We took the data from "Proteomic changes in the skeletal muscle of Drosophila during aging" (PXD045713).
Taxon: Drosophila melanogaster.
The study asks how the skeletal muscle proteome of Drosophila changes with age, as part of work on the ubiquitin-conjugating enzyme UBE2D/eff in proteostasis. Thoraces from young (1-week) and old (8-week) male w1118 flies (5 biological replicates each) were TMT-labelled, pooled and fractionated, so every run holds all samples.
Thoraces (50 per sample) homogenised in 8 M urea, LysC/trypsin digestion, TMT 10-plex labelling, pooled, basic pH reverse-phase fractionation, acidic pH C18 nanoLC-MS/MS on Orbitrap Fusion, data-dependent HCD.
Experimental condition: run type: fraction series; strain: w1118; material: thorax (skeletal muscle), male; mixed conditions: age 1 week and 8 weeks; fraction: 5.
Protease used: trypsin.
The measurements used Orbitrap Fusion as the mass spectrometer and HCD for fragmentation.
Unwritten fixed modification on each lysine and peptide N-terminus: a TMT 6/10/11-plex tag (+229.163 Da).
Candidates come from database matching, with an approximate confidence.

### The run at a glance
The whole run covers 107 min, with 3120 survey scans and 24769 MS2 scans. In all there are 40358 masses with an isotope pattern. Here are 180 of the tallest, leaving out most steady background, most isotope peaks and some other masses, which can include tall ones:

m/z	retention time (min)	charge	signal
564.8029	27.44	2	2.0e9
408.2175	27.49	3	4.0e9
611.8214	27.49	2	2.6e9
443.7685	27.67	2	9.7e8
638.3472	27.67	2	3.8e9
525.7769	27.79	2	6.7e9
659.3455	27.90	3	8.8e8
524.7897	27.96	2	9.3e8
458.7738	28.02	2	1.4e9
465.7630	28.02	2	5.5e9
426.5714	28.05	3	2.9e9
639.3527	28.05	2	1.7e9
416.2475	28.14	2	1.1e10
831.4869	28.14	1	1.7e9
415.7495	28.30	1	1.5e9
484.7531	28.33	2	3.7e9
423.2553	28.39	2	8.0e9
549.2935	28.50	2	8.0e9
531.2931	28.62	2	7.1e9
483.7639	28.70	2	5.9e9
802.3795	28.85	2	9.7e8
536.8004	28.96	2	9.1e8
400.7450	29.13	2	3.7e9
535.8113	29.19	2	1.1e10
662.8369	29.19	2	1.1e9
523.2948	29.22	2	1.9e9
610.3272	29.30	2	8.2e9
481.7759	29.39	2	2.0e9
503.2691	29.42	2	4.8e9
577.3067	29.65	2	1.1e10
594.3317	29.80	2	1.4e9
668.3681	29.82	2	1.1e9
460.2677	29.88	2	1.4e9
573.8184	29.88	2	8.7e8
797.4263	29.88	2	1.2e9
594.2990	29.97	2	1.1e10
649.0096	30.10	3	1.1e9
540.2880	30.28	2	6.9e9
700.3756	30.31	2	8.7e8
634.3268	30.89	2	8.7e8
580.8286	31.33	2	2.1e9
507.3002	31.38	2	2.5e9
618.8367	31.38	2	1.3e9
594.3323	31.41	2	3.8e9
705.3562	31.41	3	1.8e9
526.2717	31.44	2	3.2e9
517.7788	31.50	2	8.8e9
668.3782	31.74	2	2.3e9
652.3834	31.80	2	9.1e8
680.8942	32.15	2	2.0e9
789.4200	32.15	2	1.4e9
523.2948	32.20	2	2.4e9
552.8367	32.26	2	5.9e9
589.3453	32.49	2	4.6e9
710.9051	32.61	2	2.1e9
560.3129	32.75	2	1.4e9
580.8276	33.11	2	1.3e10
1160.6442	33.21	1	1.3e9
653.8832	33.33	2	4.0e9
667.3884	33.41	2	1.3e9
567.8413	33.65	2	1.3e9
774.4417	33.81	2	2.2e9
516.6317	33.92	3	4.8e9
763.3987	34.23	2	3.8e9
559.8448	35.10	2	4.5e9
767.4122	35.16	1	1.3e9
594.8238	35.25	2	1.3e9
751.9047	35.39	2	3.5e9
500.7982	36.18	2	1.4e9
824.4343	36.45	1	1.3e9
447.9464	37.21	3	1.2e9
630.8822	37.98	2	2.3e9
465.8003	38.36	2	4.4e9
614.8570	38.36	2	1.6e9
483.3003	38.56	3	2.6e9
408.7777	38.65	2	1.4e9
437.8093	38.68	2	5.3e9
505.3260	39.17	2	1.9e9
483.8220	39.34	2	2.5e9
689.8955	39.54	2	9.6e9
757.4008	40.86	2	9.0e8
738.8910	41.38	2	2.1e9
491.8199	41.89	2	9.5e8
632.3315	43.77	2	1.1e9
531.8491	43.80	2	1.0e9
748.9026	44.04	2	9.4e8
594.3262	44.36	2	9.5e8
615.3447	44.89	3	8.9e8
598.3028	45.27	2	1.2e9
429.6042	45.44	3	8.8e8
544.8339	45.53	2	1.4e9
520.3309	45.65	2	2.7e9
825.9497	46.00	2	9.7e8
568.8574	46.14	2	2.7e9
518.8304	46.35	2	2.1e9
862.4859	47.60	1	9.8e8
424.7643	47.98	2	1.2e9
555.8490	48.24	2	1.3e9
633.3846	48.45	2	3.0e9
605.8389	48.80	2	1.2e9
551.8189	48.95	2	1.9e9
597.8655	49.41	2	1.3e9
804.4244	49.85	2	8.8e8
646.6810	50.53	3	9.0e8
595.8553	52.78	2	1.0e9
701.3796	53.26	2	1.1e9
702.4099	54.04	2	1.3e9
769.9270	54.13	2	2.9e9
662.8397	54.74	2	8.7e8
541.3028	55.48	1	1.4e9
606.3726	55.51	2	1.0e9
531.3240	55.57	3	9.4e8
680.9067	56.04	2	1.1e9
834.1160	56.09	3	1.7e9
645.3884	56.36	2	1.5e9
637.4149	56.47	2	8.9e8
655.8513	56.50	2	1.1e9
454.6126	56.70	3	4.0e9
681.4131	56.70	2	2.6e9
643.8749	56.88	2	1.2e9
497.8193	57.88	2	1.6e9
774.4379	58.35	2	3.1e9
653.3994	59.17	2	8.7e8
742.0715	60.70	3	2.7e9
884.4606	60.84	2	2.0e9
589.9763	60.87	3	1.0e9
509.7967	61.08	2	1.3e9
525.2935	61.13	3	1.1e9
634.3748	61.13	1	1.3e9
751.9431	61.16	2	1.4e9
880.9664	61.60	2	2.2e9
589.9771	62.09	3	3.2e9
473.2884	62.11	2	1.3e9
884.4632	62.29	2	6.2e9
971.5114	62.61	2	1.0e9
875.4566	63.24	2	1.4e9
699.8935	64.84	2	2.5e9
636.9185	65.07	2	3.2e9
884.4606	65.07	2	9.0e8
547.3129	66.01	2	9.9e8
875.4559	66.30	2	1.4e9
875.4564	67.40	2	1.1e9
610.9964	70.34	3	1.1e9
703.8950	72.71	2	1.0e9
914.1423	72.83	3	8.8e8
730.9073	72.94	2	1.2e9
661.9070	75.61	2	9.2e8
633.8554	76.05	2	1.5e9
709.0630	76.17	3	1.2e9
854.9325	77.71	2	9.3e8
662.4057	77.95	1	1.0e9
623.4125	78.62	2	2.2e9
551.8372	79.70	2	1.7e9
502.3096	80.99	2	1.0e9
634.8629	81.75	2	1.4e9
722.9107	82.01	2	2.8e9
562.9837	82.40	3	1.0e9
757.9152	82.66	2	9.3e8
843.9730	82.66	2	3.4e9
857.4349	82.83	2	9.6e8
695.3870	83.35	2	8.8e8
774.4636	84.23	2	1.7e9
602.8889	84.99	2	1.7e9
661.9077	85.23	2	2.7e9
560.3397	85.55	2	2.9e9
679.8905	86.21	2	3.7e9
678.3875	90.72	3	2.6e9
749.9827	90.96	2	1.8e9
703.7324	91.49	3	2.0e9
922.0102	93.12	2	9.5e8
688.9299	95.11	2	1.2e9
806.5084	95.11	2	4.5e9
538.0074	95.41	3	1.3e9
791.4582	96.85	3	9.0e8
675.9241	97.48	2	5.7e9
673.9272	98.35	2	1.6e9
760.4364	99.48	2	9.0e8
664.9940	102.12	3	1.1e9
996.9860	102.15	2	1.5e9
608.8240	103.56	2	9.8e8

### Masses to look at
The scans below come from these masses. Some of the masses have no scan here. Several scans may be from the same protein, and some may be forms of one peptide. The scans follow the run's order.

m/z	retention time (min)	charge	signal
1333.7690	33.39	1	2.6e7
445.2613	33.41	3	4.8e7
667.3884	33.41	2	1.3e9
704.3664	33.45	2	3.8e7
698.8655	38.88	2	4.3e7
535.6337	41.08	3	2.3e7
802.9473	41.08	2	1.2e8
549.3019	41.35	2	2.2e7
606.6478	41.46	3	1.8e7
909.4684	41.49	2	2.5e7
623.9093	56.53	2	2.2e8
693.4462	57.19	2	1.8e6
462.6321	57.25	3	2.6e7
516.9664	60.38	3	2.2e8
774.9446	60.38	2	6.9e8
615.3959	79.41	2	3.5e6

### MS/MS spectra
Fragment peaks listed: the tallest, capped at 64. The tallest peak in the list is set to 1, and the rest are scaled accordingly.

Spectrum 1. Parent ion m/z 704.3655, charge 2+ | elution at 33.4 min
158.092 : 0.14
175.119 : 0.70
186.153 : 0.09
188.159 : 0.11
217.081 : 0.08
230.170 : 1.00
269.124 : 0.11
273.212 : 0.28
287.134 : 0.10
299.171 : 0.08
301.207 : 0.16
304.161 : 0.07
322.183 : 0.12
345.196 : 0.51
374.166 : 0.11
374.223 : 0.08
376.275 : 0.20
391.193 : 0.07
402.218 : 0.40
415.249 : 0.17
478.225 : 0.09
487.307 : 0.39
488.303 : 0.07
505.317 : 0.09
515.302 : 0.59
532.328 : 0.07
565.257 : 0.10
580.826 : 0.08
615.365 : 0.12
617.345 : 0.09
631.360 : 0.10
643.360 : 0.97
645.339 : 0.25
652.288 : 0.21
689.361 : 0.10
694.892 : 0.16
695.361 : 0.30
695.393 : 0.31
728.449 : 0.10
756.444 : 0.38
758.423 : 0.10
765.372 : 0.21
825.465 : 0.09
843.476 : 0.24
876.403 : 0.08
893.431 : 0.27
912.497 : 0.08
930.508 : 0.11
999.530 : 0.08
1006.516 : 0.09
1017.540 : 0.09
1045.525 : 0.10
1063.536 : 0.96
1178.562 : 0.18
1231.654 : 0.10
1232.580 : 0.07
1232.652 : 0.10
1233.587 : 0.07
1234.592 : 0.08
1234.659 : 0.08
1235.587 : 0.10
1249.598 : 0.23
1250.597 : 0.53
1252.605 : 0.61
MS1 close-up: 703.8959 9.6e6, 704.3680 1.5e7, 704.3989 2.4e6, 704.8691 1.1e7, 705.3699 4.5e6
Marked peaks: y1 = 175.12, y2 = 304.16, y3 = 391.19, y4 = 478.23, y5 = 565.26, y6 = 652.29, y7 = 765.37, y8 = 893.43, y9 = 1006.52, y10 = 1063.54, b1 = 345.20, b2 = 402.22, b3 = 515.30, b4 = 643.36, b5 = 756.44, b6 = 843.48, b7 = 930.51, b8 = 1017.54, y1-NH3 = 158.09, y2-NH3 = 287.13, y3-NH3 = 374.17, y8-NH3 = 876.40, y10-H2O = 1045.53, b6-H2O = 825.47, b7-H2O = 912.50, b8-H2O = 999.53, a2 = 374.22, a3 = 487.31, a4 = 615.37, a5 = 728.45, p-H2O^2+ = 695.36, int(SE) = 217.08, int(GIQ) = 299.17, tag ion = 230.17
Possible sequences:
* DGIQLSSSSER (prob. 0.99)

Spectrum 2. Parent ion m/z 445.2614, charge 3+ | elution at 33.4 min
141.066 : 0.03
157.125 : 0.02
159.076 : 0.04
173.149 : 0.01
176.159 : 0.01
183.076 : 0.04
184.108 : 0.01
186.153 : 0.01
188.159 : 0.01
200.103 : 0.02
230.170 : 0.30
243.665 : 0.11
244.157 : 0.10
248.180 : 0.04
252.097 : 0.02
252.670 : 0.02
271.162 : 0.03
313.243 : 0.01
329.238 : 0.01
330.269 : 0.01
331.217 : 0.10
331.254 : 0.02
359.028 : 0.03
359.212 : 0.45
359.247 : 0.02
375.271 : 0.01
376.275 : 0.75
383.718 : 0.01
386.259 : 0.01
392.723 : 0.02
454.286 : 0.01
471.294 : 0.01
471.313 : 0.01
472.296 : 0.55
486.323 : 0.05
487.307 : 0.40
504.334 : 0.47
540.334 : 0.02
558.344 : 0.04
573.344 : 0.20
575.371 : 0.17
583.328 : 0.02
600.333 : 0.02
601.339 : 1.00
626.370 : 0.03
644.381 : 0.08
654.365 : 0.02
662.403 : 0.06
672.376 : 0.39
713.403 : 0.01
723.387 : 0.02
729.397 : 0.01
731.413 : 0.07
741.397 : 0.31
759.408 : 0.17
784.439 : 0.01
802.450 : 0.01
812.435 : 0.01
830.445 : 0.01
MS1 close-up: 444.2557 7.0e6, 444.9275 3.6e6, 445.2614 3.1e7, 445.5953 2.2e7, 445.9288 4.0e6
Marked peaks: y1 = 376.28, y2 = 504.33, y2^2+ = 252.67, y3 = 575.37, y4 = 662.40, b1 = 359.21, b2 = 472.30, b3 = 601.34, b4 = 672.38, b5 = 759.41, b6 = 830.45, y1-NH3 = 359.25, y2-H2O = 486.32, y2-NH3 = 487.31, y2-NH3^2+ = 244.16, y3-NH3 = 558.34, b2-H2O = 454.29, b3-H2O = 583.33, b4-H2O = 654.37, b5-H2O = 741.40, b6-H2O = 812.44, a1 = 331.22, a3 = 573.34, a4 = 644.38, a5 = 731.41, a6 = 802.45, int(AS-H2O) = 141.07, int(AS) = 159.08, int(AQ) = 200.10, tag ion = 230.17
Possible sequences:
* ELEASAQK (prob. 0.99)

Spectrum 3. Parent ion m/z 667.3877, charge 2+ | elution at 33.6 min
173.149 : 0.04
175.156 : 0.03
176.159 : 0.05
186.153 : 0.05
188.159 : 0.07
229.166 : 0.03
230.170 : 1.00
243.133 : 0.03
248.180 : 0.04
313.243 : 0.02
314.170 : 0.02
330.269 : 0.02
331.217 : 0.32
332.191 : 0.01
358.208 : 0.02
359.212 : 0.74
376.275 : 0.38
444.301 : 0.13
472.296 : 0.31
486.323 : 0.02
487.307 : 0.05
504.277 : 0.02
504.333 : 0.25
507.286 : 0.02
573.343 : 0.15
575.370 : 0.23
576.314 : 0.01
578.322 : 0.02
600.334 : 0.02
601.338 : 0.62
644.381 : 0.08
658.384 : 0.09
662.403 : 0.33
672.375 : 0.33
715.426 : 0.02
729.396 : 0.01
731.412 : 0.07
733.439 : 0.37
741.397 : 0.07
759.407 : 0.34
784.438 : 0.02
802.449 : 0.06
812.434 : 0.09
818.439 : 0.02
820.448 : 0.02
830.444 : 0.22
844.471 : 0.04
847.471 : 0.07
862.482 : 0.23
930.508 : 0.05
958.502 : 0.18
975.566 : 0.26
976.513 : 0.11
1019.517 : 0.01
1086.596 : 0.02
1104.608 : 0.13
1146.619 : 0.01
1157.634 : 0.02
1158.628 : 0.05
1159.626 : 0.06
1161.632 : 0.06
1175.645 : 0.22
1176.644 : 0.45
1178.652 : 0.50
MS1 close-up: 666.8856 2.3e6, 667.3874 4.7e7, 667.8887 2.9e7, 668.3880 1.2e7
The same neutral mass as scan 2, at another charge and at about the same time. The peaks in common include that scan's b3, b4, b5, b6, y1, y2, y3 and y4.
Marked peaks: y1 = 376.28, y2 = 504.33, y3 = 575.37, y4 = 662.40, y5 = 733.44, y6 = 862.48, y7 = 975.57, b1 = 359.21, b2 = 472.30, b3 = 601.34, b4 = 672.38, b5 = 759.41, b6 = 830.44, b7 = 958.50, y2-H2O = 486.32, y2-NH3 = 487.31, y5-H2O = 715.43, y6-H2O = 844.47, b5-H2O = 741.40, b6-H2O = 812.43, a1 = 331.22, a2 = 444.30, a3 = 573.34, a4 = 644.38, a5 = 731.41, a6 = 802.45, a7 = 930.51, p-H2O^2+ = 658.38, int(LE) = 243.13, int(LEA) = 314.17, tag ion = 230.17
Possible sequences:
* ELEASAQK (prob. 0.99)

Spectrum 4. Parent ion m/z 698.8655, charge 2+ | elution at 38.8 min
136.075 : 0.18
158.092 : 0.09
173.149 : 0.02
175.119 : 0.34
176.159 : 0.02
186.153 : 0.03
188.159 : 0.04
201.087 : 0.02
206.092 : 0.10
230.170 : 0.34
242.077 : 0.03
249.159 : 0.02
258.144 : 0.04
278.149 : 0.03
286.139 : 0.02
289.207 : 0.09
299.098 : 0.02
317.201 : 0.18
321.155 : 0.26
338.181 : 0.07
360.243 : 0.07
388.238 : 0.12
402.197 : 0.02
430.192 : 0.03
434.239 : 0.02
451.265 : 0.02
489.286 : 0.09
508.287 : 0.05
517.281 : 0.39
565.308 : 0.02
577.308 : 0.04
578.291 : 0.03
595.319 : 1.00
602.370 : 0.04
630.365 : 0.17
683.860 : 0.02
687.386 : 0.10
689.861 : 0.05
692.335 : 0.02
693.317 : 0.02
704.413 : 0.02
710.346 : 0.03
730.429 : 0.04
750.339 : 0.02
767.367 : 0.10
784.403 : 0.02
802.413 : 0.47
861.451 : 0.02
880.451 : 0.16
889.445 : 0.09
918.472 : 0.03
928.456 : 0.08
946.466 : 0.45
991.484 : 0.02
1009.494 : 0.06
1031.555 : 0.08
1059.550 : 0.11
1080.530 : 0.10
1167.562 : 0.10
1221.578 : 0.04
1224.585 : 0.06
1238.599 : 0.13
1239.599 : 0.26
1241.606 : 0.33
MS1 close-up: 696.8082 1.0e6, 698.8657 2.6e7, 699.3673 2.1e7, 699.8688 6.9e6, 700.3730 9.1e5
Marked peaks: y1 = 175.12, y2 = 338.18, y3 = 451.27, y4 = 508.29, y5 = 595.32, y6 = 710.35, y7 = 767.37, y8 = 880.45, y9 = 1009.49, y10 = 1080.53, b1 = 317.20, b2 = 388.24, b3 = 517.28, b4 = 630.37, b5 = 687.39, b6 = 802.41, b7 = 889.45, b8 = 946.47, b9 = 1059.55, y1-NH3 = 158.09, y2-NH3 = 321.16, y3-NH3 = 434.24, y5-H2O = 577.31, y5-NH3 = 578.29, y6-H2O = 692.34, y6-NH3 = 693.32, y7-NH3 = 750.34, y9-H2O = 991.48, b6-H2O = 784.40, b8-H2O = 928.46, a1 = 289.21, a2 = 360.24, a3 = 489.29, a4 = 602.37, a7 = 861.45, a8 = 918.47, a9 = 1031.56, p-H2O^2+ = 689.86, int(AE) = 201.09, int(SGI) = 258.14, int(LGD) = 286.14, Y immonium = 136.08, tag ion = 230.17
Possible sequences:
* SAELGDSGIYR (prob. 0.99)

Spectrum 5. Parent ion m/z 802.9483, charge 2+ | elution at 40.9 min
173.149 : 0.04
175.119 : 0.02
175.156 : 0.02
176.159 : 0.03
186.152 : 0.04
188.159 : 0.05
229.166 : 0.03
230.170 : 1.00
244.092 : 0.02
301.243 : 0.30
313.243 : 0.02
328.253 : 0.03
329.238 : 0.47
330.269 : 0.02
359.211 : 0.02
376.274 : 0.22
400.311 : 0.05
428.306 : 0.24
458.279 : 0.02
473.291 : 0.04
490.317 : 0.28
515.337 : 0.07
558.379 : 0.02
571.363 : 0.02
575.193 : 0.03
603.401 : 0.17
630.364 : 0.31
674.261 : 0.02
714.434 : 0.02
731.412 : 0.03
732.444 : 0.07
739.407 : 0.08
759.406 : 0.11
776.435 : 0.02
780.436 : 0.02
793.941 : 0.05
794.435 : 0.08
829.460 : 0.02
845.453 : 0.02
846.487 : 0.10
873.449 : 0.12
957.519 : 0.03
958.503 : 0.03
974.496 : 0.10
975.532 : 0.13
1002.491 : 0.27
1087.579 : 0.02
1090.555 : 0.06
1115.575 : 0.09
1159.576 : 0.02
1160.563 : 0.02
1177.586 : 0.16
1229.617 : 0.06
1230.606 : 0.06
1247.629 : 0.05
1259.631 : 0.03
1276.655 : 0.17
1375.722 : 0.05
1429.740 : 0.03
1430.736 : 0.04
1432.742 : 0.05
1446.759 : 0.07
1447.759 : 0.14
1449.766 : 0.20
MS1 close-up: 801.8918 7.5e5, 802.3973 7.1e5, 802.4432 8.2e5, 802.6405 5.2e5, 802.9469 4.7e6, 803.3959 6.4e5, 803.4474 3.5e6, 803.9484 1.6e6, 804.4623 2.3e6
Marked peaks: y1 = 376.27, y2 = 490.32, y3 = 603.40, y4 = 732.44, y5 = 846.49, y6 = 975.53, y7 = 1090.56, y8 = 1177.59, y9 = 1276.66, b1 = 329.24, b2 = 428.31, b3 = 515.34, b4 = 630.36, b5 = 759.41, b6 = 873.45, b7 = 1002.49, b8 = 1115.58, b9 = 1229.62, y2-NH3 = 473.29, y4-H2O = 714.43, y5-NH3 = 829.46, y6-H2O = 957.52, y6-NH3 = 958.50, y8-H2O = 1159.58, y8-NH3 = 1160.56, y9-NH3 = 1259.63, a1 = 301.24, a2 = 400.31, a5 = 731.41, a6 = 845.45, a7 = 974.50, a8 = 1087.58, p-H2O^2+ = 793.94, p-NH3^2+ = 794.44, int(EN) = 244.09, tag ion = 230.17
Possible sequences:
* VVSDENEINK (prob. 0.99)

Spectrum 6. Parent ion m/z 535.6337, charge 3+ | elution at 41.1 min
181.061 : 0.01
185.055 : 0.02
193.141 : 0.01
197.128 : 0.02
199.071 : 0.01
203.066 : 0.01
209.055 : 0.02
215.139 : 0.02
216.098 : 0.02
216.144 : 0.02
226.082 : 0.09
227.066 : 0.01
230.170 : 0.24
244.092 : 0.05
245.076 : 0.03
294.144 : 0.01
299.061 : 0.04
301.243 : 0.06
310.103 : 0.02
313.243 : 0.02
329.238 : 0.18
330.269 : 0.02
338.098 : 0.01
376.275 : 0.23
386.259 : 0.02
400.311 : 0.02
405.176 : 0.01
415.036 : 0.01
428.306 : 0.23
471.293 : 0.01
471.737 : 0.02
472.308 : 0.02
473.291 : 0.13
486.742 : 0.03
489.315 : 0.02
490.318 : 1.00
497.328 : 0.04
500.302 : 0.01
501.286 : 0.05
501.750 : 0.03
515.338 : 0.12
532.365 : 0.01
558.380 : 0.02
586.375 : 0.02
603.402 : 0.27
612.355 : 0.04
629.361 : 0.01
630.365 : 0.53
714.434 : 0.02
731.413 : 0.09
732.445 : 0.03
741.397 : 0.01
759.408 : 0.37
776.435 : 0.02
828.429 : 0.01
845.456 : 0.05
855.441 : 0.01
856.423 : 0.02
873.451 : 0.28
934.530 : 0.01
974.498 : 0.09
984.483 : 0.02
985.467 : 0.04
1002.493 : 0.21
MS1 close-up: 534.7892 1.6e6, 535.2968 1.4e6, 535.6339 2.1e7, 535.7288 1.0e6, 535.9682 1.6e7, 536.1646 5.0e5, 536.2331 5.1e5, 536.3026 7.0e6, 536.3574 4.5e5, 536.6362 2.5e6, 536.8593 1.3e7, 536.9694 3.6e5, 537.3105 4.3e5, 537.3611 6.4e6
Same neutral mass as scan 5, in a different charge state and at about the same time. Shared peaks include that scan's b4, b5, b6, b7, y1, y2, y3 and y4.
Marked peaks: y1 = 376.28, y2 = 490.32, y3 = 603.40, y4 = 732.45, b1 = 329.24, b2 = 428.31, b3 = 515.34, b4 = 630.37, b5 = 759.41, b6 = 873.45, b7 = 1002.49, y2-H2O = 472.31, y2-NH3 = 473.29, y3-NH3 = 586.38, y4-H2O = 714.43, b3-H2O = 497.33, b4-H2O = 612.36, b5-H2O = 741.40, b6-H2O = 855.44, b6-NH3 = 856.42, b7-H2O = 984.48, b7-NH3 = 985.47, a1 = 301.24, a2 = 400.31, a5 = 731.41, a6 = 845.46, a7 = 974.50, int(SD-H2O) = 185.06, int(SD) = 203.07, int(EN-CO) = 216.10, int(EN-H2O) = 226.08, int(DE-H2O) = 227.07, int(EN) = 244.09, int(DE) = 245.08, tag ion = 230.17
Possible sequences:
* VVSDENEINK (prob. 0.99)

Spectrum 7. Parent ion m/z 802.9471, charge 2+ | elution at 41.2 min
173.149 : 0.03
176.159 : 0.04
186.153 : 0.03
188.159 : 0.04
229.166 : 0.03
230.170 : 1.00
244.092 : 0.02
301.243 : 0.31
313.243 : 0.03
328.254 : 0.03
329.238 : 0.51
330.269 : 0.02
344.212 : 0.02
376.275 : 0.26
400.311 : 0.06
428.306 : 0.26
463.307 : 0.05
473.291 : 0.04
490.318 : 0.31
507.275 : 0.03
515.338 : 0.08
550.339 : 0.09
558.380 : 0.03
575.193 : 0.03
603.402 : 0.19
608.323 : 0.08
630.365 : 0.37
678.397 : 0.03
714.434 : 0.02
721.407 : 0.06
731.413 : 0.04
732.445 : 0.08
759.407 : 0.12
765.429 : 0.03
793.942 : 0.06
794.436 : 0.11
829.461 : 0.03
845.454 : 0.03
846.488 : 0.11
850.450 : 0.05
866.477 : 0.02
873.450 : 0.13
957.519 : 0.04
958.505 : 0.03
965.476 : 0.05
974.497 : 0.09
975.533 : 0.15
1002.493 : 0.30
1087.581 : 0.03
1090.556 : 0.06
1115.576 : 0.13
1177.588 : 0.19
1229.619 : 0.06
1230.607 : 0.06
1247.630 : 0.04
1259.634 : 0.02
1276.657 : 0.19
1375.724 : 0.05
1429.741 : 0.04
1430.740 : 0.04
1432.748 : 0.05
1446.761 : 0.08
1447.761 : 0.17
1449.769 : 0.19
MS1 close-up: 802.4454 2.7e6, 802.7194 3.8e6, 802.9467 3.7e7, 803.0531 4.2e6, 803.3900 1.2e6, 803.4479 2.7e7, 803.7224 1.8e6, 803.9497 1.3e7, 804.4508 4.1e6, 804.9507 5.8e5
The same neutral mass as scan 6, in a different charge state and at about the same time. The peaks in common include that scan's b4, b5, b6, b7, y1, y2, y3 and y4.
Marked peaks: y1 = 376.28, y2 = 490.32, y3 = 603.40, y4 = 732.45, y5 = 846.49, y6 = 975.53, y7 = 1090.56, y8 = 1177.59, y9 = 1276.66, b1 = 329.24, b2 = 428.31, b3 = 515.34, b4 = 630.37, b5 = 759.41, b6 = 873.45, b7 = 1002.49, b8 = 1115.58, b9 = 1229.62, y2-NH3 = 473.29, y4-H2O = 714.43, y5-NH3 = 829.46, y6-H2O = 957.52, y6-NH3 = 958.51, y9-NH3 = 1259.63, a1 = 301.24, a2 = 400.31, a5 = 731.41, a6 = 845.45, a7 = 974.50, a8 = 1087.58, p-H2O^2+ = 793.94, p-NH3^2+ = 794.44, int(EN) = 244.09, tag ion = 230.17
Possible sequences:
* VVSDENEINK (prob. 0.99)

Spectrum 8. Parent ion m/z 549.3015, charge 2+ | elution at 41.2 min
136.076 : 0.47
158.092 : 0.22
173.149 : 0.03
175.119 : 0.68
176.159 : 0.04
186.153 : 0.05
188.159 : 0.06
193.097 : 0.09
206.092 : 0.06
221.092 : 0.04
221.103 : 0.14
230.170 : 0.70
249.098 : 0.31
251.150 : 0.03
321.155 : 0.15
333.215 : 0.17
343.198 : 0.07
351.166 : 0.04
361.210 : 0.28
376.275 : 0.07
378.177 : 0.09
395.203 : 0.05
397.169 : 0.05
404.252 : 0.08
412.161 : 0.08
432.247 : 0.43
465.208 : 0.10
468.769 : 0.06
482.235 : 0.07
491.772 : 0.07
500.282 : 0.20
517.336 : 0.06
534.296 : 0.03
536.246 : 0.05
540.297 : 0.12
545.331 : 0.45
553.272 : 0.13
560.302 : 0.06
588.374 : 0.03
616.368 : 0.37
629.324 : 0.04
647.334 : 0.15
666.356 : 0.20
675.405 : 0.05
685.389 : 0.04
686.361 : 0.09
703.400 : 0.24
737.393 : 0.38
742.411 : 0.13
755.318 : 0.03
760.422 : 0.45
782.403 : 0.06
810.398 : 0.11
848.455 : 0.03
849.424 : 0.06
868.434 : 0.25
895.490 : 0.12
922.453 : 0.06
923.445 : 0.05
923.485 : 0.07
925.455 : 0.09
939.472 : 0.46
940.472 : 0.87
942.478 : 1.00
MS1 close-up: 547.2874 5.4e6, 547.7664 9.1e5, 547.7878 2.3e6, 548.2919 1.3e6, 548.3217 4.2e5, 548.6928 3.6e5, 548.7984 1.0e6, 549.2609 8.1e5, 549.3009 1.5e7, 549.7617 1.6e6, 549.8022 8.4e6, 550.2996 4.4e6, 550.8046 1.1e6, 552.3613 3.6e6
Marked peaks: y1 = 175.12, y3 = 395.20, y4 = 482.24, y5 = 553.27, y6 = 666.36, y7 = 737.39, b1 = 361.21, b2 = 432.25, b3 = 545.33, b4 = 616.37, b5 = 703.40, b6 = 760.42, b7 = 923.49, y1-NH3 = 158.09, y2-NH3 = 321.16, y3-NH3 = 378.18, y4-NH3 = 465.21, y5-NH3 = 536.25, b5-H2O = 685.39, b6-H2O = 742.41, a1 = 333.22, a2 = 404.25, a3 = 517.34, a4 = 588.37, a5 = 675.41, a7 = 895.49, p-H2O^2+ = 540.30, int(GY-CO) = 193.10, int(GY) = 221.09, int(ALAS) = 343.20, Y immonium = 136.08, tag ion = 230.17
Possible sequences:
* MALASGYR (prob. 0.99)

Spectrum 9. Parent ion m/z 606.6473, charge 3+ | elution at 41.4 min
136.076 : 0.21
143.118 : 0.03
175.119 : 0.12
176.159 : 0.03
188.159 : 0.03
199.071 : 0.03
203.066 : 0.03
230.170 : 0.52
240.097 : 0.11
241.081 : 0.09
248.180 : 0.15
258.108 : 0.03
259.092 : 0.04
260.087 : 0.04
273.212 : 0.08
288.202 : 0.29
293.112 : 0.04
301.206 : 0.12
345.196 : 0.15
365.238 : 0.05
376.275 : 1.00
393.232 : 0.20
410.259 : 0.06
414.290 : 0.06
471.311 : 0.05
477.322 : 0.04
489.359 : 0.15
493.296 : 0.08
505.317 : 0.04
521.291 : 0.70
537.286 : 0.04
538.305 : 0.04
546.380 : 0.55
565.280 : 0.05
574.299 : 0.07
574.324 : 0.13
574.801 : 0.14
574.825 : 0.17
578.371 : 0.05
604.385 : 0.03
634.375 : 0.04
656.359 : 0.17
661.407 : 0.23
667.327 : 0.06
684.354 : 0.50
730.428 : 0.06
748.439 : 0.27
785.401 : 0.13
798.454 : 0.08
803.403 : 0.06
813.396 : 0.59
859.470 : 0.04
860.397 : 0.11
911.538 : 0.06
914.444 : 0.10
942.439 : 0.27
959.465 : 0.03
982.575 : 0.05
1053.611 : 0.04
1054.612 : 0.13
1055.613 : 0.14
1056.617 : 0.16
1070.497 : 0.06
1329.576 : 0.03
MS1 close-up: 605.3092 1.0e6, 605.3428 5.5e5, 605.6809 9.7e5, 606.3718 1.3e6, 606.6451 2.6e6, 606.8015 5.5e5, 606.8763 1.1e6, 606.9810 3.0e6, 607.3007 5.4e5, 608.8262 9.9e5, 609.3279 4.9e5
Marked peaks: y1 = 376.28, y2 = 489.36, y3 = 546.38, y4 = 661.41, y5 = 748.44, b1 = 393.23, b2 = 521.29, b3 = 684.35, b4 = 813.40, b5 = 942.44, b6 = 1070.50, b9 = 1329.58, y5-H2O = 730.43, y6-NH3 = 859.47, b3-NH3 = 667.33, a1 = 365.24, a2 = 493.30, a3 = 656.36, a4 = 785.40, a5 = 914.44, int(SD) = 203.07, int(EQ-H2O) = 240.10, int(EE-H2O) = 241.08, int(EQ) = 258.11, int(EE) = 259.09, int(SDG) = 260.09, int(YE) = 293.11, Y immonium = 136.08, tag ion = 230.17
Possible sequences:
* YQYEEQSDGIK (prob. 0.99)

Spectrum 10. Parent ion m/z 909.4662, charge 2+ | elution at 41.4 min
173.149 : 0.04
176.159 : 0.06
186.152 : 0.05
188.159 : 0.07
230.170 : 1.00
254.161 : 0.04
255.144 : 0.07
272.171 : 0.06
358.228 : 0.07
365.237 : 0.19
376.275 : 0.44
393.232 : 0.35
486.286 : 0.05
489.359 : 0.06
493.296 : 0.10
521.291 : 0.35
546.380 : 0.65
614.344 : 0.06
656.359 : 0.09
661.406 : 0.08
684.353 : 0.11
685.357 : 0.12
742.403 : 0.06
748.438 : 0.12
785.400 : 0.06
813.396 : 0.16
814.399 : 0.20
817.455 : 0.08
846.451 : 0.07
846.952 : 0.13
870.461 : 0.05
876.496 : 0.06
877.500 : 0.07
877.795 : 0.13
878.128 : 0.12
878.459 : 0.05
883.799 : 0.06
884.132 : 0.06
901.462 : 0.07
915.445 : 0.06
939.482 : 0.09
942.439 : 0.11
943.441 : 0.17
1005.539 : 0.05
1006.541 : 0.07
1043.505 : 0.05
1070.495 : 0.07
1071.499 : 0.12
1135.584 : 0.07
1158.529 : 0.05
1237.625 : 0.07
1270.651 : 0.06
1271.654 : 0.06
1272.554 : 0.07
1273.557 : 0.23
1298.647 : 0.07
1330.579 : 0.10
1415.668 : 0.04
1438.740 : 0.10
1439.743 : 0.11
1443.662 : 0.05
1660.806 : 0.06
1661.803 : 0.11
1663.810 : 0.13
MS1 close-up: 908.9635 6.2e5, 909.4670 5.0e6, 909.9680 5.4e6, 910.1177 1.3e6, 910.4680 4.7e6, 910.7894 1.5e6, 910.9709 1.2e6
The same neutral mass as scan 9, at another charge and at about the same time. The peaks in common include scan 9's b4, b5, b6, y1, y2, y3, y4 and y5.
Marked peaks: y1 = 376.28, y2 = 489.36, y3 = 546.38, y4 = 661.41, y5 = 748.44, y6 = 876.50, y7 = 1005.54, b1 = 393.23, b2 = 521.29, b3 = 684.35, b4 = 813.40, b5 = 942.44, b6 = 1070.50, b8 = 1272.55, a1 = 365.24, a2 = 493.30, a3 = 656.36, a4 = 785.40, tag ion = 230.17
Possible sequences:
* YQYEEQSDGIK (prob. 0.99)

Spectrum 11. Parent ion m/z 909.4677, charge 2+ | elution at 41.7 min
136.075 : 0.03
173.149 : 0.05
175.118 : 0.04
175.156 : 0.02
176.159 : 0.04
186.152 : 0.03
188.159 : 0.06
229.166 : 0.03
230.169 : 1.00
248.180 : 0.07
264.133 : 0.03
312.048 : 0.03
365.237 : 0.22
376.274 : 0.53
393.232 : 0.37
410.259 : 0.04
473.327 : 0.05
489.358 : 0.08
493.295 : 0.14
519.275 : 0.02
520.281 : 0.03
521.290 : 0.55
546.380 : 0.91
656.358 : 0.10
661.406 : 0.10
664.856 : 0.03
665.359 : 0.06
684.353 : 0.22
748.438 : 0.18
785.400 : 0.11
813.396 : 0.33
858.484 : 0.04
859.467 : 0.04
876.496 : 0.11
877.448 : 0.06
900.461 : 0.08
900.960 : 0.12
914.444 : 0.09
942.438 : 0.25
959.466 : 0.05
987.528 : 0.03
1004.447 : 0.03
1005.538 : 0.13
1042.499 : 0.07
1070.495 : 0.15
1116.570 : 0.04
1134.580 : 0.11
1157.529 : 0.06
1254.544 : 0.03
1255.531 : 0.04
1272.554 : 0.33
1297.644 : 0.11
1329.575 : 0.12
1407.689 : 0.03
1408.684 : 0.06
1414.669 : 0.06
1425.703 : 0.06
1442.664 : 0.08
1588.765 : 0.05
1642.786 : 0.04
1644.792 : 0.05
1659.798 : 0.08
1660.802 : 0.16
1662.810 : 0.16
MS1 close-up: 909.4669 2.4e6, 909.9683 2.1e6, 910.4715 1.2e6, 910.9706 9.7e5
The same neutral mass as scan 9, in a different charge state and at about the same time. Shared peaks include that scan's b5, b6, b9, y1, y2, y3, y4 and y5.
Marked peaks: y1 = 376.27, y2 = 489.36, y3 = 546.38, y4 = 661.41, y5 = 748.44, y6 = 876.50, y7 = 1005.54, y8 = 1134.58, y9 = 1297.64, y10 = 1425.70, b1 = 393.23, b2 = 521.29, b3 = 684.35, b4 = 813.40, b5 = 942.44, b6 = 1070.50, b7 = 1157.53, b8 = 1272.55, b9 = 1329.58, b10 = 1442.66, y6-H2O = 858.48, y6-NH3 = 859.47, y7-H2O = 987.53, y8-H2O = 1116.57, y10-H2O = 1407.69, y10-NH3 = 1408.68, b8-H2O = 1254.54, b8-NH3 = 1255.53, a1 = 365.24, a2 = 493.30, a3 = 656.36, a4 = 785.40, a5 = 914.44, a6 = 1042.50, a10 = 1414.67, p-H2O^2+ = 900.46, p-NH3^2+ = 900.96, Y immonium = 136.08, tag ion = 230.17
Possible sequences:
* YQYEEQSDGIK (prob. 0.99)

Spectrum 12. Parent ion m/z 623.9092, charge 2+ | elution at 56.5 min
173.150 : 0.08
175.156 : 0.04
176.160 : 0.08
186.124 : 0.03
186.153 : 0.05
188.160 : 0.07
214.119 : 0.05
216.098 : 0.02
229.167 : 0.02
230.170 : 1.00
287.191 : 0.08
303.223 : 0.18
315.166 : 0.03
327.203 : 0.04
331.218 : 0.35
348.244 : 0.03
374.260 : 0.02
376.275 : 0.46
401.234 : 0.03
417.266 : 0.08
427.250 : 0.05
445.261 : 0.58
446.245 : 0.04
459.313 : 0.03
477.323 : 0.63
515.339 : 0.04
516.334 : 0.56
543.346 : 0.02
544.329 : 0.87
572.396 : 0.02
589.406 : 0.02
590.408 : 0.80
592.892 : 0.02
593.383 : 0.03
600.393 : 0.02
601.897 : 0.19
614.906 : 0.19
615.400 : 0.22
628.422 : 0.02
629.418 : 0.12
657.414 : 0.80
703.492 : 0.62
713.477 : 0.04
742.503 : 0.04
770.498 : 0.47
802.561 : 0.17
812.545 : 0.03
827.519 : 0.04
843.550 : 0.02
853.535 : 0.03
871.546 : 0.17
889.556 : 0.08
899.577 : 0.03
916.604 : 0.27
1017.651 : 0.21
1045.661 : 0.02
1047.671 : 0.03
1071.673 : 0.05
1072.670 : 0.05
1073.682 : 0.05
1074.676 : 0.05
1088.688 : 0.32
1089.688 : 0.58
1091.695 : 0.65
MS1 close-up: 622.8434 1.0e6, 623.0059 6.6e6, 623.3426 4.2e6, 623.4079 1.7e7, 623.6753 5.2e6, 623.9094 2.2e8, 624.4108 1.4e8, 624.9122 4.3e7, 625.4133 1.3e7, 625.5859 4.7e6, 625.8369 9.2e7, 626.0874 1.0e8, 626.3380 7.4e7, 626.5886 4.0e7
Marked peaks: y1 = 376.28, y2 = 477.32, y3 = 590.41, y4 = 703.49, y5 = 802.56, y6 = 916.60, b1 = 331.22, b2 = 445.26, b3 = 544.33, b4 = 657.41, b5 = 770.50, b6 = 871.55, y2-H2O = 459.31, y3-H2O = 572.40, y6-NH3 = 899.58, b2-H2O = 427.25, b6-H2O = 853.54, a1 = 303.22, a2 = 417.27, a3 = 516.33, a4 = 629.42, a5 = 742.50, a6 = 843.55, p-H2O^2+ = 614.91, p-NH3^2+ = 615.40, int(NV-CO) = 186.12, int(NV) = 214.12, int(NVI) = 327.20, tag ion = 230.17
Possible sequences:
* TNVILTK (prob. 0.99)

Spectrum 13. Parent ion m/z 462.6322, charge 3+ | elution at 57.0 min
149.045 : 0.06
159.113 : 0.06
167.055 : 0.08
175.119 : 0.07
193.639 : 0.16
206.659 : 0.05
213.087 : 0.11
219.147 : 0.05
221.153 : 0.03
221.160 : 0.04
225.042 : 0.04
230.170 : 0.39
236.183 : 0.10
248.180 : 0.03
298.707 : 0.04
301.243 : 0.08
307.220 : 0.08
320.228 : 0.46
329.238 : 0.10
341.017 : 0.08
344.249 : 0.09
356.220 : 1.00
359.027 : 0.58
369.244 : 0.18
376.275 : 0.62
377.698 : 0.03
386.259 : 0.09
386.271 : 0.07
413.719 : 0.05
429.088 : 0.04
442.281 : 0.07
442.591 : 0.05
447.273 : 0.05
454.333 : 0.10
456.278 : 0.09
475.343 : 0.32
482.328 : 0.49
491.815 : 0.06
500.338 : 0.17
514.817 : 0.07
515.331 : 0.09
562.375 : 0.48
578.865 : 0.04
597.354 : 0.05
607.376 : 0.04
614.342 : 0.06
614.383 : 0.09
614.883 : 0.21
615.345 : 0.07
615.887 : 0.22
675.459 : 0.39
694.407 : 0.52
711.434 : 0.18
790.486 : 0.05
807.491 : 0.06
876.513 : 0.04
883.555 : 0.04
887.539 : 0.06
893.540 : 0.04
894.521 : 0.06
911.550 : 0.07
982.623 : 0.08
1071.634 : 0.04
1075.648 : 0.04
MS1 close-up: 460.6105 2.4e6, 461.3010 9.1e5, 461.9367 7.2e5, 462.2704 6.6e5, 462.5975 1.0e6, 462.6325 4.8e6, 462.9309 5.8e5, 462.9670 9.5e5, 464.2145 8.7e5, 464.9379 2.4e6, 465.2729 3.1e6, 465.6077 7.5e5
Marked peaks: y1 = 376.28, y2 = 475.34, y3 = 562.38, y4 = 675.46, y5 = 790.49, y6 = 887.54, b1 = 386.27, b1^2+ = 193.64, b3^2+ = 298.71, b4 = 711.43, b4^2+ = 356.22, b6 = 911.55, b6^2+ = 456.28, b2-NH3 = 482.33, b4-NH3 = 694.41, b5-NH3 = 807.49, b6-H2O = 893.54, b6-NH3 = 894.52, b6-H2O^2+ = 447.27, a6 = 883.56, int(PD) = 213.09, tag ion = 230.17
Possible sequences:
* RLPDLSVK (prob. 0.99)

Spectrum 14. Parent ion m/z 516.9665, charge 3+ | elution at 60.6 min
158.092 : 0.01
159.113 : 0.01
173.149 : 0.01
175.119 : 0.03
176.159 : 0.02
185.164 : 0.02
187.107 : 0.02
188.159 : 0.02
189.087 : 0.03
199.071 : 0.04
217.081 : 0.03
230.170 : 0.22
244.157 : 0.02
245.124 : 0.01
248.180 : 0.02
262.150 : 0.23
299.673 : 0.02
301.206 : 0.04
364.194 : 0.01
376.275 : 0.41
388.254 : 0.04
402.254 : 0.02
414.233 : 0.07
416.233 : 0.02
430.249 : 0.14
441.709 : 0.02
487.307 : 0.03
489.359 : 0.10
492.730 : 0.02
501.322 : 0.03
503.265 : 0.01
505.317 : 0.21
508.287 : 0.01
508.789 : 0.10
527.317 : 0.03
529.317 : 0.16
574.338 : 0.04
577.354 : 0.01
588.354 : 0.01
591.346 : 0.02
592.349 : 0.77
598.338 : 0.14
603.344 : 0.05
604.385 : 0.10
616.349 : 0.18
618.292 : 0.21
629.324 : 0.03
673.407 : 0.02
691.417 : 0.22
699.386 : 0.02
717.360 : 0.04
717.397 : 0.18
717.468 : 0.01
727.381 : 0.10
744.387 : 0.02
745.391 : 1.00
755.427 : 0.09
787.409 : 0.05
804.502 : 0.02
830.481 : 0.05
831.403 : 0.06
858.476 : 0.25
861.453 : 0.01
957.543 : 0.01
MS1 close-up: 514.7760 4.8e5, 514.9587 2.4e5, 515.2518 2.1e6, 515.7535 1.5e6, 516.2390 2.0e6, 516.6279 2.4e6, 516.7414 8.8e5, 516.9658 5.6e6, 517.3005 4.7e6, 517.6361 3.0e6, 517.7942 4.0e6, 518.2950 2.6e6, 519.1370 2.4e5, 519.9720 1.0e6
Marked peaks: y1 = 376.28, y2 = 505.32, y3 = 592.35, y4 = 691.42, y5 = 804.50, b1 = 301.21, b2 = 430.25, b3 = 529.32, b4 = 616.35, b5 = 745.39, b6 = 858.48, b7 = 957.54, y2-H2O = 487.31, y2-H2O^2+ = 244.16, y3-H2O = 574.34, y4-H2O = 673.41, b4-H2O = 598.34, b5-H2O = 727.38, a2 = 402.25, a3 = 501.32, a4 = 588.35, a5 = 717.40, a6 = 830.48, int(VS-CO) = 159.11, int(VS) = 187.11, int(SE-CO) = 189.09, int(SE-H2O) = 199.07, int(SE) = 217.08, tag ion = 230.17
Possible sequences:
* AEVSEIVSEK (prob. 0.99)
Likely co-fragmented peptide: ADSDVNIDLK/3 at m/z 516.63, with b2 = 416.23, y2 = 489.36, b3 = 503.27, y3 = 604.39, b4 = 618.29, b5 = 717.36, y4 = 717.47, b6 = 831.40

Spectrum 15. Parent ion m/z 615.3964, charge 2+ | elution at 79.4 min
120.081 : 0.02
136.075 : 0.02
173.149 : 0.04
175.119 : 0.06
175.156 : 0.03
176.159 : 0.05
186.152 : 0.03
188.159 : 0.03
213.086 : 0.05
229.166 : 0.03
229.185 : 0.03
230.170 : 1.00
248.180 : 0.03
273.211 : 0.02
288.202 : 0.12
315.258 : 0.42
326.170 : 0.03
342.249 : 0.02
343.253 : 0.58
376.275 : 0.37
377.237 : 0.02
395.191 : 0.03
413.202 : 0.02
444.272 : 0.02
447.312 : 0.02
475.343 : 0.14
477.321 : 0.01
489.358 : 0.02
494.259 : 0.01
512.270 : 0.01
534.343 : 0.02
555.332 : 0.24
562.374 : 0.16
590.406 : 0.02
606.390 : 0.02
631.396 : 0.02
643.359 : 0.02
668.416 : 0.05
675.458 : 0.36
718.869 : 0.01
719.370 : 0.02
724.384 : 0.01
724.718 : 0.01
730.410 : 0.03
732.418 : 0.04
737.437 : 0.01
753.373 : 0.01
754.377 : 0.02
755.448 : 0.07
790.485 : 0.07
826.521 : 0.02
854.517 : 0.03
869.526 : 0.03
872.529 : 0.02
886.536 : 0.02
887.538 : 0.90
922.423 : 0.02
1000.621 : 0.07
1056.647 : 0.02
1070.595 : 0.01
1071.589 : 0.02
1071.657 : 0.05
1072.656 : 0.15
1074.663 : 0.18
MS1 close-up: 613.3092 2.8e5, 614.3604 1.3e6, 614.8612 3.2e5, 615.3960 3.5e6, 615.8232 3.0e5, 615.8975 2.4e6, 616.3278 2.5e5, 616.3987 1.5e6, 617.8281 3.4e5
Compared with scan 13, the neutral mass is about 156.10 Da lighter. The peaks in common include scan 13's y1, y2, y3, y4, y5 and y6. Moved by the same mass: that scan's b4 to 555.33 (b3 here), b6 to 755.45 (b5 here).
Marked peaks: y1 = 376.28, y2 = 475.34, y3 = 562.37, y4 = 675.46, y5 = 790.49, y6 = 887.54, y6^2+ = 444.27, b1 = 343.25, b3 = 555.33, b4 = 668.42, b5 = 755.45, b6 = 854.52, y6-H2O = 869.53, b5-H2O = 737.44, a1 = 315.26, a6 = 826.52, p-H2O^2+ = 606.39, int(PD) = 213.09, int(PDL) = 326.17, int(PDLS) = 413.20, int(PDLSV) = 512.27, tag ion = 230.17
Possible sequences:
* LPDLSVK (prob. 0.85)
* LPDISVK (prob. 0.10)
I/L variants: identical fragment masses.

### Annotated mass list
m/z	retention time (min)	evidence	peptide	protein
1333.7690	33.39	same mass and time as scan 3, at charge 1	ELEASAQK	Strn-Mlck
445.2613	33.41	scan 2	ELEASAQK	Strn-Mlck
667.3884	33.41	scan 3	ELEASAQK	Strn-Mlck
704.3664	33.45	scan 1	DGIQLSSSSER	Strn-Mlck
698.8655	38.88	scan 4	SAELGDSGIYR	Strn-Mlck
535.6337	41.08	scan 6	VVSDENEINK	Strn-Mlck
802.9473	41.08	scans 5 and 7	VVSDENEINK	Strn-Mlck
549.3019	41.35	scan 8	MALASGYR	Strn-Mlck
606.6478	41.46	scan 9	YQYEEQSDGIK	Strn-Mlck
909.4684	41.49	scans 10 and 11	YQYEEQSDGIK	Strn-Mlck
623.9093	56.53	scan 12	TNVILTK	Strn-Mlck
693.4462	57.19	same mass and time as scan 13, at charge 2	RLPDLSVK	Strn-Mlck
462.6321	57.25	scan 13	RLPDLSVK	Strn-Mlck
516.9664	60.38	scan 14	AEVSEIVSEK	Strn-Mlck
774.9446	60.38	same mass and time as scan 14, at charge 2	AEVSEIVSEK	Strn-Mlck
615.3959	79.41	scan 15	LPDLSVK	Strn-Mlck

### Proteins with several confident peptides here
- Scans 1, 2, 3, 4, 5, 6, 7, 8, 9, 10, 11, 12, 13, 14 and 15: 10 peptides of Stretchin-Mlck, isoform U (Strn-Mlck, A0A0B4KG35). These scans cover residues 142-149, 1009-1018, 2786-2793, 3356-3362, 3557-3566, 5360-5370, 5447-5457, 6358-6368 and 7069-7076 of its 8255 residues.